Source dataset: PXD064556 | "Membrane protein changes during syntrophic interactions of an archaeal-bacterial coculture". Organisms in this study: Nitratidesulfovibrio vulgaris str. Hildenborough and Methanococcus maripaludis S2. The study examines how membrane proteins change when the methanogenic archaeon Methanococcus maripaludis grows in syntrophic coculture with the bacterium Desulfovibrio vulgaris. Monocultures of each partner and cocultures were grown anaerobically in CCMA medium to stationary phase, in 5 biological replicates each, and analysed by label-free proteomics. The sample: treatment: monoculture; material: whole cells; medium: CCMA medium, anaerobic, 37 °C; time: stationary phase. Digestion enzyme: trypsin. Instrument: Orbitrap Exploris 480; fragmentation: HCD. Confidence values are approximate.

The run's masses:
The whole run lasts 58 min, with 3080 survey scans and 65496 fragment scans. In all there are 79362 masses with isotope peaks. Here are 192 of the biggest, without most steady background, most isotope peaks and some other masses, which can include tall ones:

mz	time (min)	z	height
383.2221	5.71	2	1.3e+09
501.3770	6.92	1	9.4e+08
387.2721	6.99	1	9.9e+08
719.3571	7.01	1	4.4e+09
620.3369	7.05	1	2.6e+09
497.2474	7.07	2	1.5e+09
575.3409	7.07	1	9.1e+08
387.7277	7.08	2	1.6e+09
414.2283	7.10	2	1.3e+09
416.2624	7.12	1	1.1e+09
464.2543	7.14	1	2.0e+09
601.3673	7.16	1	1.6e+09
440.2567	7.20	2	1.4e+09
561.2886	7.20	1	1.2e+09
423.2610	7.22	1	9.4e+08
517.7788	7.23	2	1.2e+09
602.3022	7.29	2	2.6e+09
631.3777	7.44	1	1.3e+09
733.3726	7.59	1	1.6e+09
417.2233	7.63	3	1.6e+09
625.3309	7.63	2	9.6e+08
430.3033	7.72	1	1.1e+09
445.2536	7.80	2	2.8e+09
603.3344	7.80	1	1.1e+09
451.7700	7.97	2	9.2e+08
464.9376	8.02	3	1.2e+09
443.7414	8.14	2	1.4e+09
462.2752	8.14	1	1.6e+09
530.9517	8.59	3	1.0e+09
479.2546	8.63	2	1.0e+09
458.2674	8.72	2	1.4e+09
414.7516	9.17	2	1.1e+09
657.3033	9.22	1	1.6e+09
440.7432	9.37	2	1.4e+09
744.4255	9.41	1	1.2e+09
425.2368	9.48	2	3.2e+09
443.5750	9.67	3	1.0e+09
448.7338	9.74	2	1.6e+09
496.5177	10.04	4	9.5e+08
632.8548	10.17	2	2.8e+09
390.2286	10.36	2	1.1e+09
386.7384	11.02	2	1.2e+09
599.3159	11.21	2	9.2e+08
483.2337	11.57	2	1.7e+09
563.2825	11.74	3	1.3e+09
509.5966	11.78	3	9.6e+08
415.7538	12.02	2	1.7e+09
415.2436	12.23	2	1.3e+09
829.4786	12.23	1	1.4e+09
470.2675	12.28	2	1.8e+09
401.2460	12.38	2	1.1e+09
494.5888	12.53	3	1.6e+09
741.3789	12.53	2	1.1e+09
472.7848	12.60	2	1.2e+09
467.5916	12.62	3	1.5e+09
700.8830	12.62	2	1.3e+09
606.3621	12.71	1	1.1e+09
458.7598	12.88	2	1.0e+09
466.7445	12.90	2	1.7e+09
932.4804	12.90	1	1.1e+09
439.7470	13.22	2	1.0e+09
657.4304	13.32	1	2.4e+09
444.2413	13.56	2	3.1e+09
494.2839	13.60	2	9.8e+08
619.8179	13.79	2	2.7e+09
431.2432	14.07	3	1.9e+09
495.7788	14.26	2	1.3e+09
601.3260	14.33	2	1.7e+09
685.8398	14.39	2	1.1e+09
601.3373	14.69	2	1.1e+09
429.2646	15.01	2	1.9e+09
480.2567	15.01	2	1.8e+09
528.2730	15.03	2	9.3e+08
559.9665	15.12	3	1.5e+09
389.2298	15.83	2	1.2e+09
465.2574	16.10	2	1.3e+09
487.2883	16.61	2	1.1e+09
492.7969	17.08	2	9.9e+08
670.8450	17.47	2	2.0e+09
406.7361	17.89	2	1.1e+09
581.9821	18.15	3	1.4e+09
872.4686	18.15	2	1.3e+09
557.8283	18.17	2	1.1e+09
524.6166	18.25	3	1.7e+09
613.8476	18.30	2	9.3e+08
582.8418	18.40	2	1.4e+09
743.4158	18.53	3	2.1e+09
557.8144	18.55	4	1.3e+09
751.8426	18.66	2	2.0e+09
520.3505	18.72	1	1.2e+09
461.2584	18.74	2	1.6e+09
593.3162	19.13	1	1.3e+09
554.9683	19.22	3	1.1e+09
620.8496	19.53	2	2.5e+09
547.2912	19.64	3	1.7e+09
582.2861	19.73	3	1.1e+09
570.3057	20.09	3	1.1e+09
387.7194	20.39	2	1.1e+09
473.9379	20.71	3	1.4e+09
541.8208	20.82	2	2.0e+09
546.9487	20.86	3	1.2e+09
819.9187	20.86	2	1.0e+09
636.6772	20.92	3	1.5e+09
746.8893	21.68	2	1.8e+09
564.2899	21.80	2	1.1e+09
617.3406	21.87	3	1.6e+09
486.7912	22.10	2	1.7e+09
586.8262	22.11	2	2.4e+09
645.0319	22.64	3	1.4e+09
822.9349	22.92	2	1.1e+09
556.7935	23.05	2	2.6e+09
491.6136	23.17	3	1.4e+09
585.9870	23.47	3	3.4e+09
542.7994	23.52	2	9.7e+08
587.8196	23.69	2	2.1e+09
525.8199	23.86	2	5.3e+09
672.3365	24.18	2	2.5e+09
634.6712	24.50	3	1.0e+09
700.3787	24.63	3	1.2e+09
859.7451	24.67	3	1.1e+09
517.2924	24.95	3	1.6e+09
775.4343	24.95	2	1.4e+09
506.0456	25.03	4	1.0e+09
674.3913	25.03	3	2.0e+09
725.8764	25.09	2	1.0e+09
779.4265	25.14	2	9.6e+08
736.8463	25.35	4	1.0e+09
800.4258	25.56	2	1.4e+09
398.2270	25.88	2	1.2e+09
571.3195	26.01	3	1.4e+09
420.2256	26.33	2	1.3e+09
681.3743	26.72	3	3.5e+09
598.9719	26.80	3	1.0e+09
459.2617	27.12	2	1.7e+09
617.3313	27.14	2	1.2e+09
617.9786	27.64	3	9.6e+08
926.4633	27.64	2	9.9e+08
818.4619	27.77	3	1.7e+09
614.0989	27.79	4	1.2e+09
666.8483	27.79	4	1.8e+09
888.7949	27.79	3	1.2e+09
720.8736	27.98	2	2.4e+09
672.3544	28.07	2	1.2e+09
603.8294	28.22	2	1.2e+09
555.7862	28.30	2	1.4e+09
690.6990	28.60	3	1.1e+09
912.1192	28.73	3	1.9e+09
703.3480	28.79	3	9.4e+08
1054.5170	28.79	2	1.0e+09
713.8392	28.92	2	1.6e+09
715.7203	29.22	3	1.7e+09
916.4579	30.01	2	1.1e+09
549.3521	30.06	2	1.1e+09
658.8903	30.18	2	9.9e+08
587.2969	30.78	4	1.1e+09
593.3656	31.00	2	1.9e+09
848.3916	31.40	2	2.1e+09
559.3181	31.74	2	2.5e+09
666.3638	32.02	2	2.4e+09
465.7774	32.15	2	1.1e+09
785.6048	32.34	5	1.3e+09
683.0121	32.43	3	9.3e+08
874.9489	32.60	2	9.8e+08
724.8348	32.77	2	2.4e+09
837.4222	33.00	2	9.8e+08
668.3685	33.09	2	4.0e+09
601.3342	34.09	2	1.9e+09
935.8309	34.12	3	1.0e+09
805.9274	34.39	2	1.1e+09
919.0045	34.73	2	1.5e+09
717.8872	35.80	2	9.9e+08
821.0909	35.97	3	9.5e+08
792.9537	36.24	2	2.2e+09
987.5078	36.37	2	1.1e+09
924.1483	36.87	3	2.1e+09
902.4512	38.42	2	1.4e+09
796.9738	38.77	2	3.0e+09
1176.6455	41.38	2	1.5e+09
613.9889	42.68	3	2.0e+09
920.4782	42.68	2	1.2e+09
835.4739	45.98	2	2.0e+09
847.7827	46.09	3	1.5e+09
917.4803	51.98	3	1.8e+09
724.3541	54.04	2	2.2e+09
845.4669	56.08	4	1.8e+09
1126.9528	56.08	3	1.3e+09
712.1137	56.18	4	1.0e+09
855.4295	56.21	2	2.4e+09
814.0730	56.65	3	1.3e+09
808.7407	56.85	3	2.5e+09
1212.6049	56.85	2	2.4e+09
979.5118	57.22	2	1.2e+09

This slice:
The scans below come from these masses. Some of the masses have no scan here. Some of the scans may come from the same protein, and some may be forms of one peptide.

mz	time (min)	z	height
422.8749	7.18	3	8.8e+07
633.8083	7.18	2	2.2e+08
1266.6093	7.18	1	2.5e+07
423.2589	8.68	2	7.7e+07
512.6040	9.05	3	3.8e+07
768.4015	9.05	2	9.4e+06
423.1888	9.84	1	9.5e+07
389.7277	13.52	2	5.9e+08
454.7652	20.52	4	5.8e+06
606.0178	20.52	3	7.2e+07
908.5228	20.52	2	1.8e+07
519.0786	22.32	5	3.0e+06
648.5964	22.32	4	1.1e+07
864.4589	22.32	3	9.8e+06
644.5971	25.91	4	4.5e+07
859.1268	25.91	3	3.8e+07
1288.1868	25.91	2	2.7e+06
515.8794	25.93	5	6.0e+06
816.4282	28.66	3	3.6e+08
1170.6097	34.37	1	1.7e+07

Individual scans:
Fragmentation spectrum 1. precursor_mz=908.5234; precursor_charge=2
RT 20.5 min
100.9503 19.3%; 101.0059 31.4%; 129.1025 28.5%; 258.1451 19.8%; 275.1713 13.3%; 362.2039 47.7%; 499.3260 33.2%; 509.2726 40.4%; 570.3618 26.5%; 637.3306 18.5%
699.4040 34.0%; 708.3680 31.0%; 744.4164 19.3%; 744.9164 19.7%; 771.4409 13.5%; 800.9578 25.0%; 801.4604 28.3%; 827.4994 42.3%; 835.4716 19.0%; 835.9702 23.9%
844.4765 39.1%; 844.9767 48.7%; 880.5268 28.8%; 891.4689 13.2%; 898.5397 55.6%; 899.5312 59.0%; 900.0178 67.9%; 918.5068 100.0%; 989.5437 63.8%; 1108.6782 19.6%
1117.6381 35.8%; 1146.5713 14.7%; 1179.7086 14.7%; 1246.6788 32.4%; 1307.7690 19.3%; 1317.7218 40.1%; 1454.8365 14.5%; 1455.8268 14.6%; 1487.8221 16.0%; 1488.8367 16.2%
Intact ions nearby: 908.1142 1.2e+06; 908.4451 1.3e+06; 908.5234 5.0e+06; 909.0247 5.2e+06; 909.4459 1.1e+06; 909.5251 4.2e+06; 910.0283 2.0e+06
Proposed peptide: KSIGLAEKAPIAQFSQK [99%]
From: H(2)/formate:CoB-CoM heterodisulfide,ferredoxin reductase subunit C2 (hdrC2, Q6LYD7)
What each peak is: 129.10 [y1-H2O]; 258.15 [y2-NH3]; 275.17 [y2]; 362.20 [y3]; 499.33 [b5]; 509.27 [y4]; 570.36 [b6]; 637.33 [y5]; 699.40 [b7]; 708.37 [y6]; 744.42 [y14++]; 744.92 [y14++ isotope]; 771.44 [b15++]; 800.96 [y15++]; 801.46 [y15++ isotope]; 827.50 [b8]; 835.47 [b16++]; 835.97 [b16++ isotope]; 844.48 [y16++]; 844.98 [y16++ isotope]; 880.53 [b9-H2O]; 898.54 [b9]; 918.51 [y8]; 989.54 [y9]; 1108.68 [b11]; 1117.64 [y10]; 1179.71 [b12]; 1246.68 [y11]; 1307.77 [b13]; 1317.72 [y12]; 1454.84 [b14]; 1487.82 [y14]; 1488.84 [y14 isotope]

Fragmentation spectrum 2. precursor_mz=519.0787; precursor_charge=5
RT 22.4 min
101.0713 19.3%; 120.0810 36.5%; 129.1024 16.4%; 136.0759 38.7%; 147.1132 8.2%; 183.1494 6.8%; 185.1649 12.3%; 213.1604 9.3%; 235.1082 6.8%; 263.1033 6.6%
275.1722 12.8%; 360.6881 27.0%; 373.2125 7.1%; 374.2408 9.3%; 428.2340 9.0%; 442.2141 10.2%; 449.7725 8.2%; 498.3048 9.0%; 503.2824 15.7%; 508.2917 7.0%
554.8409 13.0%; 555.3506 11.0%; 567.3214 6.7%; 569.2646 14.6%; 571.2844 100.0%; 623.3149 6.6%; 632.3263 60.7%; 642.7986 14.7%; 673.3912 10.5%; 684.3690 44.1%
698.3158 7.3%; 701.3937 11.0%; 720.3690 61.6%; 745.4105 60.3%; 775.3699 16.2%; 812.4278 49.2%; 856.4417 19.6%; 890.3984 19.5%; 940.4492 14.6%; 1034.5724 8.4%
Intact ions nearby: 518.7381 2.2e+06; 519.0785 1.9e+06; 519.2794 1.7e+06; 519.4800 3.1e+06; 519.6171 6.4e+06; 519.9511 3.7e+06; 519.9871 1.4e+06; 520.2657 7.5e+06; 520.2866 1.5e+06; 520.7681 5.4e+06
Proposed peptide: KSIGLAEKAPIAQFSQKDM[+15.9949]DELR [30%]; alternatively KSIGLAEKAPIAQFSQKDM[+15.9949]DEIR [30%]
The sequence fits with Ile and with Leu.
From: H(2)/formate:CoB-CoM heterodisulfide,ferredoxin reductase subunit C2 (hdrC2, Q6LYD7), if the peptide is right
What each peak is for the first candidate: 101.07 [imm. Q]; 120.08 [imm. F]; 449.77 [b9++]; 554.84 [b11++]; 569.26 [y9++]; 642.80 [y10++]; 698.32 [y11-NH3++]
Probably mixed in: RLEGDLQIEEVGAK, charge 3, m/z 519.62; its peaks: 147.11 [y1]; 275.17 [y3]; 374.24 [y4]; 503.28 [y5]; 571.28 [b5]; 632.33 [y6]; 684.37 [b6]; 745.41 [y7]; 812.43 [b7]

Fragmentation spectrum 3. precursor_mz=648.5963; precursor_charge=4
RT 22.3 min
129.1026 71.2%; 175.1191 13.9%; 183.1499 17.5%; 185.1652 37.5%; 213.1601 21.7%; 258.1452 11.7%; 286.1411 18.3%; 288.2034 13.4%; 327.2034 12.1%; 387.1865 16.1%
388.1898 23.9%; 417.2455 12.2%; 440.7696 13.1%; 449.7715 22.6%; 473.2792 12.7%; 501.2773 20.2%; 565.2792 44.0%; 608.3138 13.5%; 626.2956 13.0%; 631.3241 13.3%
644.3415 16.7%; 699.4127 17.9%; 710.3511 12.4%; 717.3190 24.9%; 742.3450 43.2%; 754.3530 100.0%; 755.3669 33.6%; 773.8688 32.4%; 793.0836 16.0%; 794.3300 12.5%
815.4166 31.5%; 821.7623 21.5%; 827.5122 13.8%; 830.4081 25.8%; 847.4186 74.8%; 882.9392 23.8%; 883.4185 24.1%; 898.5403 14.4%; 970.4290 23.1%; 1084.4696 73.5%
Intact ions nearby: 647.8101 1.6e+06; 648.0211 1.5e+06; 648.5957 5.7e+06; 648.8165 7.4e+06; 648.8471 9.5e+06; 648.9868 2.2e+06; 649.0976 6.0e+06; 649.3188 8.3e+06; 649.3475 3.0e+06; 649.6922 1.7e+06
Proposed peptide: KSIGLAEKAPIAQFSQKDM[+15.9949]DELR [45%]; alternatively KSIGLAEKAPIAQFSQKDM[+15.9949]DEIR [45%]
The sequence fits with Ile and with Leu.
From: H(2)/formate:CoB-CoM heterodisulfide,ferredoxin reductase subunit C2 (hdrC2, Q6LYD7)
What each peak is for the first candidate: 175.12 [y1]; 258.15 [internal-SIG]; 288.20 [y2]; 417.25 [y3]; 440.77 [b9-H2O++]; 449.77 [b9++]; 565.28 [y14+++]; 644.34 [precursor-NH3++++]; 699.41 [b7]; 710.35 [y12-CH4SO++]; 742.35 [y12++]; 794.33 [y6]; 815.42 [y14-CH4SO++]; 821.76 [y22+++]; 827.51 [b8]; 847.42 [y14++]; 882.94 [y15++]; 898.54 [b9]
Probably mixed in: IVNSEPDGYFR, charge 2, m/z 648.82; its peaks: 213.16 [b2]; 327.20 [b3]; 754.35 [y6]; 970.43 [y8]; 1084.47 [y9]

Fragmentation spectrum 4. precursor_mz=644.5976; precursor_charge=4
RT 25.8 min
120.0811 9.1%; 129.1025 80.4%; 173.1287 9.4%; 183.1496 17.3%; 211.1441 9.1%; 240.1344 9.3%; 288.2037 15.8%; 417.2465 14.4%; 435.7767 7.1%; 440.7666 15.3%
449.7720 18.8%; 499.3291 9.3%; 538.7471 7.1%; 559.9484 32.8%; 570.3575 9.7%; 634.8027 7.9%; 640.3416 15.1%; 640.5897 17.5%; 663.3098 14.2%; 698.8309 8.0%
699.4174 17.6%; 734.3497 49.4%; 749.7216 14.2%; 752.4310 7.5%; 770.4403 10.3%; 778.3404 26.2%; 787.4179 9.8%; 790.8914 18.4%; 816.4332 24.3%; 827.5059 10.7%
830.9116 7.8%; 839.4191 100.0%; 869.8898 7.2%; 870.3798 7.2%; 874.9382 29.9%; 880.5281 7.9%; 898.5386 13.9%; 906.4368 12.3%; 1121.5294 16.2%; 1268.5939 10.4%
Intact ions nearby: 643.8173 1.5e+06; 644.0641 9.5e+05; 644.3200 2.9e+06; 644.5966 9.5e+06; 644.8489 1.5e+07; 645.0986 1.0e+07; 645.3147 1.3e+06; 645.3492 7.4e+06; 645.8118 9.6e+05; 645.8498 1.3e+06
Proposed peptide: KSIGLAEKAPIAQFSQKDMDELR [50%]; alternatively KSIGLAEKAPIAQFSQKDMDEIR [50%]
The sequence fits with Ile and with Leu.
From: H(2)/formate:CoB-CoM heterodisulfide,ferredoxin reductase subunit C2 (hdrC2, Q6LYD7)
What each peak is for the first candidate: 120.08 [imm. F]; 183.15 [internal-PI-CO]; 211.14 [internal-PI]; 288.20 [y2]; 417.25 [y3]; 440.77 [b9-H2O++]; 449.77 [b9++]; 499.33 [b5]; 559.95 [y14+++]; 570.36 [b6]; 634.80 [y10++]; 640.34 [precursor-NH3++++]; 640.59 [precursor-NH3++++ isotope]; 663.31 [y5]; 698.83 [y11++]; 734.35 [y12++]; 749.72 [y20+++]; 778.34 [y6]; 787.42 [y21+++]; 790.89 [y13++]; 816.43 [y22+++]; 827.51 [b8]; 830.91 [y14-NH3++]; 839.42 [y14++]; 874.94 [y15++]; 880.53 [b9-H2O]; 898.54 [b9]; 906.44 [y7]; 1121.53 [y9]; 1268.59 [y10]

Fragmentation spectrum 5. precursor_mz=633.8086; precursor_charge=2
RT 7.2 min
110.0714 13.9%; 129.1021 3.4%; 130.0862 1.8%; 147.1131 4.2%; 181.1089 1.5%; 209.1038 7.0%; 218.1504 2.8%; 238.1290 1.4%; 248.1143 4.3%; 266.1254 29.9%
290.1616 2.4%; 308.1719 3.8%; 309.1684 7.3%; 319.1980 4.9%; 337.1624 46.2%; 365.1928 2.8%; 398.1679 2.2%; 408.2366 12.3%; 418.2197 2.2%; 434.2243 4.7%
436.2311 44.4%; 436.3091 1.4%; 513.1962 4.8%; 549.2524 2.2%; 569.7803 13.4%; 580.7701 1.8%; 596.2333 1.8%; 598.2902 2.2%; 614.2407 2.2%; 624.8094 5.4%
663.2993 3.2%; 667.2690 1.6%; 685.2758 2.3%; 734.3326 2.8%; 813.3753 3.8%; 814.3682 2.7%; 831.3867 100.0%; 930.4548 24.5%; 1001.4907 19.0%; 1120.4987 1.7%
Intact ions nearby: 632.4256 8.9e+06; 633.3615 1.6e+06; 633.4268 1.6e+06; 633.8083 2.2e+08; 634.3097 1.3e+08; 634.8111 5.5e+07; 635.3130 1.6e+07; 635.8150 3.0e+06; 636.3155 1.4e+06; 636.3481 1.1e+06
Proposed peptide: AGHAVPANDDTAK [99%]
From: H(2)/formate:CoB-CoM heterodisulfide,ferredoxin reductase subunit C2 (hdrC2, Q6LYD7)
What each peak is: 110.07 [imm. H]; 129.10 [y1-H2O]; 130.09 [y1-NH3]; 147.11 [y1]; 181.11 [internal-HA-CO]; 209.10 [internal-HA]; 218.15 [y2]; 238.13 [a3]; 248.11 [b3-H2O]; 266.13 [b3]; 308.17 [internal-HAV]; 309.17 [a4]; 319.20 [y3]; 337.16 [b4]; 365.19 [internal-GHAV]; 398.17 [internal-PAND]; 408.24 [a5]; 418.22 [b5-H2O]; 434.22 [y4]; 436.23 [b5]; 513.20 [internal-PANDD]; 549.25 [y5]; 569.78 [y11++]; 598.29 [y12++]; 614.24 [internal-PANDDT]; 624.81 [precursor-H2O++]; 663.30 [y6]; 734.33 [y7]; 813.38 [y8-H2O]; 831.39 [y8]; 930.45 [y9]; 1001.49 [y10]; 1120.50 [b12]

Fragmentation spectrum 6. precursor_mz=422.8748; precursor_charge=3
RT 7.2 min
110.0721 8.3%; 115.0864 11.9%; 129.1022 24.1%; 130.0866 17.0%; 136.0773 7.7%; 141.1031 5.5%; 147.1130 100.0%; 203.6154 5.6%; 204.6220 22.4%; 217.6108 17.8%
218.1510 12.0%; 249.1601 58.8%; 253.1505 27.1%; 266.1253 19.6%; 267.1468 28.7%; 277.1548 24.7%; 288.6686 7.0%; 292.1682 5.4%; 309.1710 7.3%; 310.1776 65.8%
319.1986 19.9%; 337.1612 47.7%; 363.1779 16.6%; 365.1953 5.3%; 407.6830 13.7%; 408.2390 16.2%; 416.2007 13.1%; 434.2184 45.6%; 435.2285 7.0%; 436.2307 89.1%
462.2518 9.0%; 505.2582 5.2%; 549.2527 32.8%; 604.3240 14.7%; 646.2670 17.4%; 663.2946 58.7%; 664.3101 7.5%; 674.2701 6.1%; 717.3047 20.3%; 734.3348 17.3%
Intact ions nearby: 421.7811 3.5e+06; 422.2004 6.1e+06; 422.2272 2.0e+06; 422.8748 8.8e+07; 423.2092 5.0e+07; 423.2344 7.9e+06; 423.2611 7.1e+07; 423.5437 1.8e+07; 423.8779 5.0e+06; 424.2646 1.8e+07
Same neutral mass as scan 5, in a different charge state and at about the same time. The peaks in common include that scan's b5, y1, y2, y3, y4, y5, y6 and y7.
Proposed peptide: AGHAVPANDDTAK [99%]
From: H(2)/formate:CoB-CoM heterodisulfide,ferredoxin reductase subunit C2 (hdrC2, Q6LYD7)
What each peak is: 110.07 [imm. H]; 129.10 [y1-H2O]; 130.09 [y1-NH3]; 147.11 [y1]; 218.15 [y2]; 266.13 [b3]; 267.15 [b6++]; 319.20 [y3]; 337.16 [b4]; 365.20 [internal-GHAV]; 407.68 [y8-NH3++]; 408.24 [a5]; 416.20 [y8++]; 434.22 [y4]; 436.23 [b5]; 549.25 [y5]; 604.32 [b7]; 646.27 [y6-NH3]; 663.29 [y6]; 717.30 [y7-NH3]; 734.33 [y7]

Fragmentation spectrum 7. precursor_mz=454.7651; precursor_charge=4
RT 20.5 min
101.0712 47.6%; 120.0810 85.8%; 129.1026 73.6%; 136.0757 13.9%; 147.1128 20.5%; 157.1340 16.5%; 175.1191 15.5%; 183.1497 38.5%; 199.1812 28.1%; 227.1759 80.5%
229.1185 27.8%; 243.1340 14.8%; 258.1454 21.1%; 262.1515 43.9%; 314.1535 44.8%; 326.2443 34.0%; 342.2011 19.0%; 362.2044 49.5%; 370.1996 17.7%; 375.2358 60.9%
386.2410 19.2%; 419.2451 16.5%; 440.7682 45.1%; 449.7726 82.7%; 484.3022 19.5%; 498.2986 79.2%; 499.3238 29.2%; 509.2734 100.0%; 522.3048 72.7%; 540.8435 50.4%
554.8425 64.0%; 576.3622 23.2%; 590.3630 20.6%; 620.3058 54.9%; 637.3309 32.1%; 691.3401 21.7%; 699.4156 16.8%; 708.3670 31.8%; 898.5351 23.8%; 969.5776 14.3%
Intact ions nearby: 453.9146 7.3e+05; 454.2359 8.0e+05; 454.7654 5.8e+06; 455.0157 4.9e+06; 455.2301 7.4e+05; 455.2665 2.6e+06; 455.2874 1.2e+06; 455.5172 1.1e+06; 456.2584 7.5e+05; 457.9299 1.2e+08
Same neutral mass as scan 1, at another charge and at about the same time. Shared peaks include scan 1's b5, b7, b9, y3, y4, y5 and y6.
Proposed peptide: KSIGLAEKAPIAQFSQK [99%]
From: H(2)/formate:CoB-CoM heterodisulfide,ferredoxin reductase subunit C2 (hdrC2, Q6LYD7)
What each peak is: 101.07 [imm. Q]; 120.08 [imm. F]; 129.10 [y1-H2O]; 147.11 [y1]; 258.15 [y2-NH3]; 362.20 [y3]; 386.24 [b4]; 440.77 [b9-H2O++]; 449.77 [b9++]; 498.30 [b10++]; 499.32 [b5]; 509.27 [y4]; 554.84 [b11++]; 590.36 [b12++]; 620.31 [y5-NH3]; 637.33 [y5]; 691.34 [y6-NH3]; 699.42 [b7]; 708.37 [y6]; 898.54 [b9]

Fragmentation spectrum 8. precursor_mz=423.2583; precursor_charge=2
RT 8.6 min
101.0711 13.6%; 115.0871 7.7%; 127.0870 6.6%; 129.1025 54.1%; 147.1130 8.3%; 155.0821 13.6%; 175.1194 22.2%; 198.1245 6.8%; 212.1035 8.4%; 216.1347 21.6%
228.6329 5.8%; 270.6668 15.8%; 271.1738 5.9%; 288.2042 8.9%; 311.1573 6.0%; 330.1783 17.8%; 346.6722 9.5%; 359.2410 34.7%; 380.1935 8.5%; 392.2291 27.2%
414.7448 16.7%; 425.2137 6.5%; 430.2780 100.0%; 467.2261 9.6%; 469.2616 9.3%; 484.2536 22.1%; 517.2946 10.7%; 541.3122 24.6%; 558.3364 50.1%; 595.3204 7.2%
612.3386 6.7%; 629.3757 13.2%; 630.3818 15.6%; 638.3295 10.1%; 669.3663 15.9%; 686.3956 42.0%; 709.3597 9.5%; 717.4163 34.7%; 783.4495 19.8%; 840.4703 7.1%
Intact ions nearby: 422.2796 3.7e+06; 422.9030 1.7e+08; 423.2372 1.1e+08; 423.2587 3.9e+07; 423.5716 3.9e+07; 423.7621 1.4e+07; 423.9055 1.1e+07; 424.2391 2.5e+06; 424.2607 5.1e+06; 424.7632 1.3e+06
Proposed peptide: KSIGLAEK [98%]
From: H(2)/formate:CoB-CoM heterodisulfide,ferredoxin reductase subunit C2 (hdrC2, Q6LYD7)
What each peak is: 129.10 [y1-H2O]; 147.11 [y1]; 198.12 [b2-H2O]; 216.13 [b2]; 414.74 [precursor-NH3++]; 517.29 [y5]; 630.38 [y6]; 717.42 [y7]
Probably mixed in: SKNPGPGAQAAIR, charge 3, m/z 422.90; its peaks: 175.12 [y1]; 288.20 [y2]; 330.18 [b3]; 359.24 [y3]; 430.28 [y4]; 484.25 [b5]; 558.34 [y5]; 629.38 [y6]; 638.33 [b7]; 686.40 [y7]; 709.36 [b8]; 783.45 [y8]; 840.47 [y9]

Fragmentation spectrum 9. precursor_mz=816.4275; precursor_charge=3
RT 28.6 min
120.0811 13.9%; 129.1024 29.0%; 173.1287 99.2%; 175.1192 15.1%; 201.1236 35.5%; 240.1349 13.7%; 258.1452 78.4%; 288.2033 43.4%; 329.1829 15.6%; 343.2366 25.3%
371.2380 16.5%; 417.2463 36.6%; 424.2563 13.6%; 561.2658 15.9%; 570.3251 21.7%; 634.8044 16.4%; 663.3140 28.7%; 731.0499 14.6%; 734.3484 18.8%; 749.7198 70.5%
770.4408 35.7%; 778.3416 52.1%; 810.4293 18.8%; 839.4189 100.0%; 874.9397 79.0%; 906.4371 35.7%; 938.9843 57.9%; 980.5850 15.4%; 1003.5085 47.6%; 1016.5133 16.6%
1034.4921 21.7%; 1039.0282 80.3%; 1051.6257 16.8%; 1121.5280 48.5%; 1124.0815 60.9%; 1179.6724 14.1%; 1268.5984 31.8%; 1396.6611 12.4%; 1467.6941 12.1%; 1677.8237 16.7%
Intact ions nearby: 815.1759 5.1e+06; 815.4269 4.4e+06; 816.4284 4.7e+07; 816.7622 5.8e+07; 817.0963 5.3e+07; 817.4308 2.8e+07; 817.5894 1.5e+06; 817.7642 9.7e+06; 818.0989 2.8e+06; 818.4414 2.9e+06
Proposed peptide: SIGLAEKAPIAQFSQKDMDELR [50%]; alternatively SIGLAEKAPIAQFSQKDMDEIR [50%]
The sequence fits with Ile and with Leu.
From: H(2)/formate:CoB-CoM heterodisulfide,ferredoxin reductase subunit C2 (hdrC2, Q6LYD7)
What each peak is for the first candidate: 120.08 [imm. F]; 173.13 [a2]; 175.12 [y1]; 201.12 [b2]; 240.13 [b3-H2O]; 258.15 [b3]; 288.20 [y2]; 329.18 [internal-AEK]; 417.25 [y3]; 424.26 [b5-H2O]; 561.27 [y9++]; 634.80 [y10++]; 663.31 [y5]; 734.35 [y12++]; 749.72 [y20+++]; 770.44 [b8]; 778.34 [y6]; 810.43 [precursor-H2O+++]; 839.42 [y14++]; 874.94 [y15++]; 906.44 [y7]; 938.98 [y16++]; 980.59 [b10]; 1003.51 [y17++]; 1034.49 [y8]; 1039.03 [y18++]; 1051.63 [b11]; 1121.53 [y9]; 1124.08 [y20++]; 1179.67 [b12]; 1268.60 [y10]; 1396.66 [y11]; 1467.69 [y12]; 1677.82 [y14]

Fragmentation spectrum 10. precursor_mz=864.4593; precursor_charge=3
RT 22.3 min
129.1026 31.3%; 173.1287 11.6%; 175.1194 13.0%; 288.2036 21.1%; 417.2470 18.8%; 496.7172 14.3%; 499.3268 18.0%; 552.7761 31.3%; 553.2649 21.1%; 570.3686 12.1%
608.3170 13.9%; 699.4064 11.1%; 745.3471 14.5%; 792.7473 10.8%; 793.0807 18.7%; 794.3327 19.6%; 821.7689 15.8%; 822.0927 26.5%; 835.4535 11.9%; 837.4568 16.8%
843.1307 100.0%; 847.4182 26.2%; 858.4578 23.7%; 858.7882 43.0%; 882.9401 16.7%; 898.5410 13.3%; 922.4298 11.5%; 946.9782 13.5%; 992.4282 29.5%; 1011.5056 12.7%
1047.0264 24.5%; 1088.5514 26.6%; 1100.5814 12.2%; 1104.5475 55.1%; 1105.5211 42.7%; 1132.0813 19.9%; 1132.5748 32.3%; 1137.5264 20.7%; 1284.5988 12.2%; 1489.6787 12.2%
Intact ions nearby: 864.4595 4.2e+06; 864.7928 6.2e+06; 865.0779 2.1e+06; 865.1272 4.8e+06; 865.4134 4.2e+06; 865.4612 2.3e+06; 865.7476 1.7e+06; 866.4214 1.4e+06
Proposed peptide: KSIGLAEKAPIAQFSQKDM[+15.9949]DELR [50%]; alternatively KSIGLAEKAPIAQFSQKDM[+15.9949]DEIR [50%]
The sequence fits with Ile and with Leu.
From: H(2)/formate:CoB-CoM heterodisulfide,ferredoxin reductase subunit C2 (hdrC2, Q6LYD7)
What each peak is for the first candidate: 175.12 [y1]; 288.20 [y2]; 417.25 [y3]; 499.33 [b5]; 570.37 [b6]; 699.41 [b7]; 792.75 [y21+++]; 793.08 [y21+++ isotope]; 794.33 [y6]; 843.13 [precursor-CH4SO+++]; 847.42 [y14++]; 858.46 [precursor-H2O+++]; 858.79 [precursor-NH3+++]; 882.94 [y15++]; 898.54 [b9]; 922.43 [y7]; 946.98 [y16++]; 1011.51 [y17++]; 1047.03 [y18++]; 1132.08 [y20++]; 1132.57 [y20++ isotope]; 1137.53 [y9]; 1284.60 [y10]

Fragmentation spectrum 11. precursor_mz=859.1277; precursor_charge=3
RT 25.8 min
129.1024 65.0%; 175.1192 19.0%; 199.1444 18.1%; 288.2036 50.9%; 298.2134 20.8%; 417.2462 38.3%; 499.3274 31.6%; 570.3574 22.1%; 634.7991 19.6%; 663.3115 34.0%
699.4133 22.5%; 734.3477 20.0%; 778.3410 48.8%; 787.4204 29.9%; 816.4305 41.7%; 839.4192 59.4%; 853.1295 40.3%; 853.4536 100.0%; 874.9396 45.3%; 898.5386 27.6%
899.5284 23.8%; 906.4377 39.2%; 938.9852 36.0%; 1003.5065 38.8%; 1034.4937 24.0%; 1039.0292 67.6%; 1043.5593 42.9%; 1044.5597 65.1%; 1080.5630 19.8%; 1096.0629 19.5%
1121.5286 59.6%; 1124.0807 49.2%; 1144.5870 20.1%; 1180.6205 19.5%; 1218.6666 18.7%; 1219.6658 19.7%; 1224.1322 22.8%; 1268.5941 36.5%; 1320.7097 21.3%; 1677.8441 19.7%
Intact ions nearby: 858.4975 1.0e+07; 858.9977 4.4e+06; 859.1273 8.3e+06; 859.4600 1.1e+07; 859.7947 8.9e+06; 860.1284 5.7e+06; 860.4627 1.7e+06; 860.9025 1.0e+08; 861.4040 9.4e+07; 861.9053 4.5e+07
Proposed peptide: KSIGLAEKAPIAQFSQKDMDELR [50%]; alternatively KSIGLAEKAPIAQFSQKDMDEIR [50%]
The sequence fits with Ile and with Leu.
From: H(2)/formate:CoB-CoM heterodisulfide,ferredoxin reductase subunit C2 (hdrC2, Q6LYD7)
What each peak is for the first candidate: 175.12 [y1]; 288.20 [y2]; 417.25 [y3]; 499.33 [b5]; 570.36 [b6]; 634.80 [y10++]; 663.31 [y5]; 699.41 [b7]; 734.35 [y12++]; 778.34 [y6]; 787.42 [y21+++]; 816.43 [y22+++]; 839.42 [y14++]; 853.13 [precursor-H2O+++]; 853.45 [precursor-NH3+++]; 874.94 [y15++]; 898.54 [b9]; 899.53 [b17++]; 906.44 [y7]; 938.99 [y16++]; 1003.51 [y17++]; 1034.49 [y8]; 1039.03 [y18++]; 1121.53 [y9]; 1124.08 [y20++]; 1144.59 [b21++]; 1180.62 [y21++]; 1224.13 [y22++]; 1268.59 [y10]; 1677.84 [y14]

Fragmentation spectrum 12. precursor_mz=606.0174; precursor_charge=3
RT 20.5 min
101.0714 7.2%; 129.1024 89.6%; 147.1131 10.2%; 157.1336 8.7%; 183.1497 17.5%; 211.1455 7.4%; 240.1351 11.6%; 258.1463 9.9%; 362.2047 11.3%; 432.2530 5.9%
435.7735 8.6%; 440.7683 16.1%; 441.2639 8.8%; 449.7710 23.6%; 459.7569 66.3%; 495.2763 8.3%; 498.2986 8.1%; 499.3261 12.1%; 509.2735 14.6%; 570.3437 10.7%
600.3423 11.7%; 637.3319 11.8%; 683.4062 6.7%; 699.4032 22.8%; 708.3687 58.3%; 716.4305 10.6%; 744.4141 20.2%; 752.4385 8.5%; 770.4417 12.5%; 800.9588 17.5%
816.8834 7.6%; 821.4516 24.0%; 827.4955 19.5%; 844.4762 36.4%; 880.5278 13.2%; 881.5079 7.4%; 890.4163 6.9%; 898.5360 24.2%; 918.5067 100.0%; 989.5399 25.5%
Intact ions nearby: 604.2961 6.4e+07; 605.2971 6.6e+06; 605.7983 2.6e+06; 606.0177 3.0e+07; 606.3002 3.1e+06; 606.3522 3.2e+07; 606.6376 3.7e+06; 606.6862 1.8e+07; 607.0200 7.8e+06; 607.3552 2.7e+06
Same neutral mass as scan 7, at another charge and at about the same time. Shared peaks include that scan's b9, b9++, b10++, y1, y3, y4, y5 and y6.
Proposed peptide: KSIGLAEKAPIAQFSQK [99%]
From: H(2)/formate:CoB-CoM heterodisulfide,ferredoxin reductase subunit C2 (hdrC2, Q6LYD7)
What each peak is: 101.07 [imm. Q]; 129.10 [y1-H2O]; 147.11 [y1]; 183.15 [internal-PI-CO]; 211.15 [internal-PI]; 258.15 [y2-NH3]; 362.20 [y3]; 440.77 [b9-H2O++]; 441.26 [b9-NH3++]; 449.77 [b9++]; 459.76 [y8++]; 495.28 [y9++]; 498.30 [b10++]; 499.33 [b5]; 509.27 [y4]; 600.34 [precursor-NH3+++]; 637.33 [y5]; 699.40 [b7]; 708.37 [y6]; 744.41 [y14++]; 800.96 [y15++]; 821.45 [y7]; 827.50 [b8]; 844.48 [y16++]; 880.53 [b9-H2O]; 881.51 [b9-NH3]; 898.54 [b9]; 918.51 [y8]; 989.54 [y9]

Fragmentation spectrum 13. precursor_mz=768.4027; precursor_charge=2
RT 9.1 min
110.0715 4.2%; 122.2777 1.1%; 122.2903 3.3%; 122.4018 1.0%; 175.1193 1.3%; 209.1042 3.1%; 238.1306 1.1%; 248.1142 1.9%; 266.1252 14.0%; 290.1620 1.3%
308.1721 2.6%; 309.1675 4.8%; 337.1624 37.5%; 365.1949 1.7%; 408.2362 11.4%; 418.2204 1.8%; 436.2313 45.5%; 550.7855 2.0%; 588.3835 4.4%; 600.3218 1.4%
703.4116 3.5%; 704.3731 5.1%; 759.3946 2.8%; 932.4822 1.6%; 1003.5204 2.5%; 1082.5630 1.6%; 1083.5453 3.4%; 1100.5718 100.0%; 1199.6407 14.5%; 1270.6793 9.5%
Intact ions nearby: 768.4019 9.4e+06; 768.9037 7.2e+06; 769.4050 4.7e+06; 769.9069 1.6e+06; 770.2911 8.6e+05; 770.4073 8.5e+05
Against scan 5, this peptide measures about 269.19 Da heavier. Recurring here: scan 5's b3, b4 and b5. Moved by the same mass: scan 5's y3 to 588.38 (y5 here), y4 to 703.41 (y6 here), y6 to 932.48 (y8 here), y7 to 1003.52 (y9 here), y8 to 1100.57 (y10 here).
Proposed peptide: AGHAVPANDDTAKLR [99%]
From: H(2)/formate:CoB-CoM heterodisulfide,ferredoxin reductase subunit C2 (hdrC2, Q6LYD7)
What each peak is: 110.07 [imm. H]; 175.12 [y1]; 209.10 [internal-HA]; 238.13 [a3]; 248.11 [b3-H2O]; 266.13 [b3]; 308.17 [internal-HAV]; 309.17 [a4]; 337.16 [b4]; 365.19 [internal-GHAV]; 408.24 [a5]; 418.22 [b5-H2O]; 436.23 [b5]; 550.79 [y10++]; 588.38 [y5]; 600.32 [y11++]; 703.41 [y6]; 704.37 [y13++]; 759.39 [precursor-H2O++]; 932.48 [y8]; 1003.52 [y9]; 1082.56 [y10-H2O]; 1083.55 [y10-NH3]; 1100.57 [y10]; 1199.64 [y11]; 1270.68 [y12]

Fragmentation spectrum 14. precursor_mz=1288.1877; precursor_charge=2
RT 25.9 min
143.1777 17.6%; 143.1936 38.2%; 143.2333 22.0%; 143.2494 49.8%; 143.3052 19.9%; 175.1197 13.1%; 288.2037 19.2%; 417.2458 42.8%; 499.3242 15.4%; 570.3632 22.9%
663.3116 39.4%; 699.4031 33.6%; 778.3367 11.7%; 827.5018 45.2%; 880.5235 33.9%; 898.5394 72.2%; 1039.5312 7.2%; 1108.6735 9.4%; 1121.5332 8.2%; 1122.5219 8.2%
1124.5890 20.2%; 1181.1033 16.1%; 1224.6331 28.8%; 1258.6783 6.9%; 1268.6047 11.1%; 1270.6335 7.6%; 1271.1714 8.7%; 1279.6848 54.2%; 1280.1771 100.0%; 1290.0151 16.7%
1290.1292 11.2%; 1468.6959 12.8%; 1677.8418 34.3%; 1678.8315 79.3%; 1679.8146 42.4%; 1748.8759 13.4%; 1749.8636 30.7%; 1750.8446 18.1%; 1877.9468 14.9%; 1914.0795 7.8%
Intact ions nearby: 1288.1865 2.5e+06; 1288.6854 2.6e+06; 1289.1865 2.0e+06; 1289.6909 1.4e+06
Proposed peptide: KSIGLAEKAPIAQFSQKDMDELR [50%]; alternatively KSIGLAEKAPIAQFSQKDMDEIR [50%]
The sequence fits with Ile and with Leu.
From: H(2)/formate:CoB-CoM heterodisulfide,ferredoxin reductase subunit C2 (hdrC2, Q6LYD7)
What each peak is for the first candidate: 175.12 [y1]; 288.20 [y2]; 417.25 [y3]; 499.32 [b5]; 570.36 [b6]; 663.31 [y5]; 699.40 [b7]; 778.34 [y6]; 827.50 [b8]; 880.52 [b9-H2O]; 898.54 [b9]; 1108.67 [b11]; 1121.53 [y9]; 1268.60 [y10]; 1279.68 [precursor-NH3++]; 1280.18 [precursor-NH3++ isotope]; 1677.84 [y14]; 1748.88 [y15]

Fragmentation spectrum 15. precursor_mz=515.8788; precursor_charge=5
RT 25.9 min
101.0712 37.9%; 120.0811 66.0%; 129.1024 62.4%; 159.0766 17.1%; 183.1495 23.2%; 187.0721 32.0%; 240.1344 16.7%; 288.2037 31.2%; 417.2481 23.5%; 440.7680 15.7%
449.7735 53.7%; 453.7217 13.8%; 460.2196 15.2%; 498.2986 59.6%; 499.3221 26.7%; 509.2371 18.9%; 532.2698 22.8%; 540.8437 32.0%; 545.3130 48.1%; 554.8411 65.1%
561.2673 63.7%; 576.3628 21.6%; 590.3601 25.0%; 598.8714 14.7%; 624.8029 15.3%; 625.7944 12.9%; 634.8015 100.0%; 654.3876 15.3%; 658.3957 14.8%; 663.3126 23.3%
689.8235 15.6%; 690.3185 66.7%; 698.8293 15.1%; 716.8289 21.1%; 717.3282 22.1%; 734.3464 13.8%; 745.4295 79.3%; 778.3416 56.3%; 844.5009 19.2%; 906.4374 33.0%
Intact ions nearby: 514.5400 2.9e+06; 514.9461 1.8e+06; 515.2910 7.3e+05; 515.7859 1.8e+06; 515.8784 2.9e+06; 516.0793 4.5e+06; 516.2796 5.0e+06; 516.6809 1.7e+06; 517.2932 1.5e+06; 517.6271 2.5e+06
Proposed peptide: KSIGLAEKAPIAQFSQKDMDELR [50%]; alternatively KSIGLAEKAPIAQFSQKDMDEIR [50%]
The sequence fits with Ile and with Leu.
From: H(2)/formate:CoB-CoM heterodisulfide,ferredoxin reductase subunit C2 (hdrC2, Q6LYD7)
What each peak is for the first candidate: 101.07 [imm. Q]; 120.08 [imm. F]; 288.20 [y2]; 417.25 [y3]; 440.77 [b9-H2O++]; 449.77 [b9++]; 453.72 [y7++]; 498.30 [b10++]; 499.32 [b5]; 509.24 [y8-NH3++]; 532.27 [y4]; 554.84 [b11++]; 561.27 [y9++]; 590.36 [b12++]; 625.79 [y10-H2O++]; 634.80 [y10++]; 654.39 [b13++]; 663.31 [y5]; 689.82 [y11-H2O++]; 690.32 [y11-NH3++]; 698.83 [y11++]; 734.35 [y12++]; 778.34 [y6]; 906.44 [y7]

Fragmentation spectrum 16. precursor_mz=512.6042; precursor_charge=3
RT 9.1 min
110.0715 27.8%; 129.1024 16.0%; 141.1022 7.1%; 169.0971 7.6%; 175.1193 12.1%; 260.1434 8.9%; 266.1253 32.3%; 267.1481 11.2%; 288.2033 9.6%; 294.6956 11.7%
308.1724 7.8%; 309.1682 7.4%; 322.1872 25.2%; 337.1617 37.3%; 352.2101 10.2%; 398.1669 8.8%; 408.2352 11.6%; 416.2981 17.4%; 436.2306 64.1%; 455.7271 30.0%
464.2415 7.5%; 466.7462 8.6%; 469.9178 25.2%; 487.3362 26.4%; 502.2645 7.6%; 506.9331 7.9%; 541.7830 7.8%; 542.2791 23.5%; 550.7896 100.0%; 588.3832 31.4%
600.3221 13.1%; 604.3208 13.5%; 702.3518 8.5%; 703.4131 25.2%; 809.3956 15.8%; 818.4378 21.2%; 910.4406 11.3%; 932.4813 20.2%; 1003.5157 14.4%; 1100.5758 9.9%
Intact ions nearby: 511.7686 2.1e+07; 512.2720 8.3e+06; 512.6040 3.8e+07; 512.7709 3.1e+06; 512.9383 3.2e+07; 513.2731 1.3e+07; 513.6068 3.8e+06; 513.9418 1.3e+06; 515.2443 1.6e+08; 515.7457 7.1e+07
The same neutral mass as scan 13, at another charge and at about the same time. The peaks in common include scan 13's y1, y5, y6, y8, y9, y10, y10++ and y11++.
Proposed peptide: AGHAVPANDDTAKLR [99%]
From: H(2)/formate:CoB-CoM heterodisulfide,ferredoxin reductase subunit C2 (hdrC2, Q6LYD7)
What each peak is: 110.07 [imm. H]; 141.10 [internal-PA-CO]; 169.10 [internal-PA]; 175.12 [y1]; 266.13 [b3]; 267.15 [b6++]; 288.20 [y2]; 294.70 [y5++]; 308.17 [internal-HAV]; 309.17 [a4]; 337.16 [b4]; 352.21 [y6++]; 398.17 [internal-PAND]; 408.24 [a5]; 416.30 [y3]; 436.23 [b5]; 466.75 [y8++]; 469.92 [y13+++]; 487.34 [y4]; 502.26 [y9++]; 506.93 [precursor-NH3+++]; 541.78 [y10-H2O++]; 542.28 [y10-NH3++]; 550.79 [y10++]; 588.38 [y5]; 600.32 [y11++]; 604.32 [b7]; 703.41 [y6]; 818.44 [y7]; 932.48 [y8]; 1003.52 [y9]; 1100.58 [y10]

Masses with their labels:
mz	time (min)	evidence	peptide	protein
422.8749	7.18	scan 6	AGHAVPANDDTAK	hdrC2
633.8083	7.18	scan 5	AGHAVPANDDTAK	hdrC2
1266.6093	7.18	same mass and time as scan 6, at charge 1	AGHAVPANDDTAK	hdrC2
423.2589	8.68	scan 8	KSIGLAEK	hdrC2
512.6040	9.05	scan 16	AGHAVPANDDTAKLR	hdrC2
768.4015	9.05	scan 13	AGHAVPANDDTAKLR	hdrC2
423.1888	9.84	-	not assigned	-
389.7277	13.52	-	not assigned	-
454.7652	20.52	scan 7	KSIGLAEKAPIAQFSQK	hdrC2
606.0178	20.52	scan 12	KSIGLAEKAPIAQFSQK	hdrC2
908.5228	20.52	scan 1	KSIGLAEKAPIAQFSQK	hdrC2
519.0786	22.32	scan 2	KSIGLAEKAPIAQFSQKDM[+15.9949]DELR (only a guess)	hdrC2, if the peptide is right
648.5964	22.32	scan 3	KSIGLAEKAPIAQFSQKDM[+15.9949]DELR (I or L uncertain)	hdrC2
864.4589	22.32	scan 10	KSIGLAEKAPIAQFSQKDM[+15.9949]DELR (I or L uncertain)	hdrC2
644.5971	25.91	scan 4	KSIGLAEKAPIAQFSQKDMDELR (I or L uncertain)	hdrC2
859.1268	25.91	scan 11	KSIGLAEKAPIAQFSQKDMDELR (I or L uncertain)	hdrC2
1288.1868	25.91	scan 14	KSIGLAEKAPIAQFSQKDMDELR (I or L uncertain)	hdrC2
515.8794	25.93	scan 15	KSIGLAEKAPIAQFSQKDMDELR (I or L uncertain)	hdrC2
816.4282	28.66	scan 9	SIGLAEKAPIAQFSQKDMDELR (I or L uncertain)	hdrC2
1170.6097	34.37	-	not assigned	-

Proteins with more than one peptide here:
- Scans 1, 3, 4, 5, 6, 7, 8, 9, 10, 11, 12, 13, 14, 15 and 16: 6 peptides of H(2)/formate:CoB-CoM heterodisulfide,ferredoxin reductase subunit C2 (hdrC2, Q6LYD7). These scans cover residues 124-161 of its 184 residues. Scan 2 may belong here too.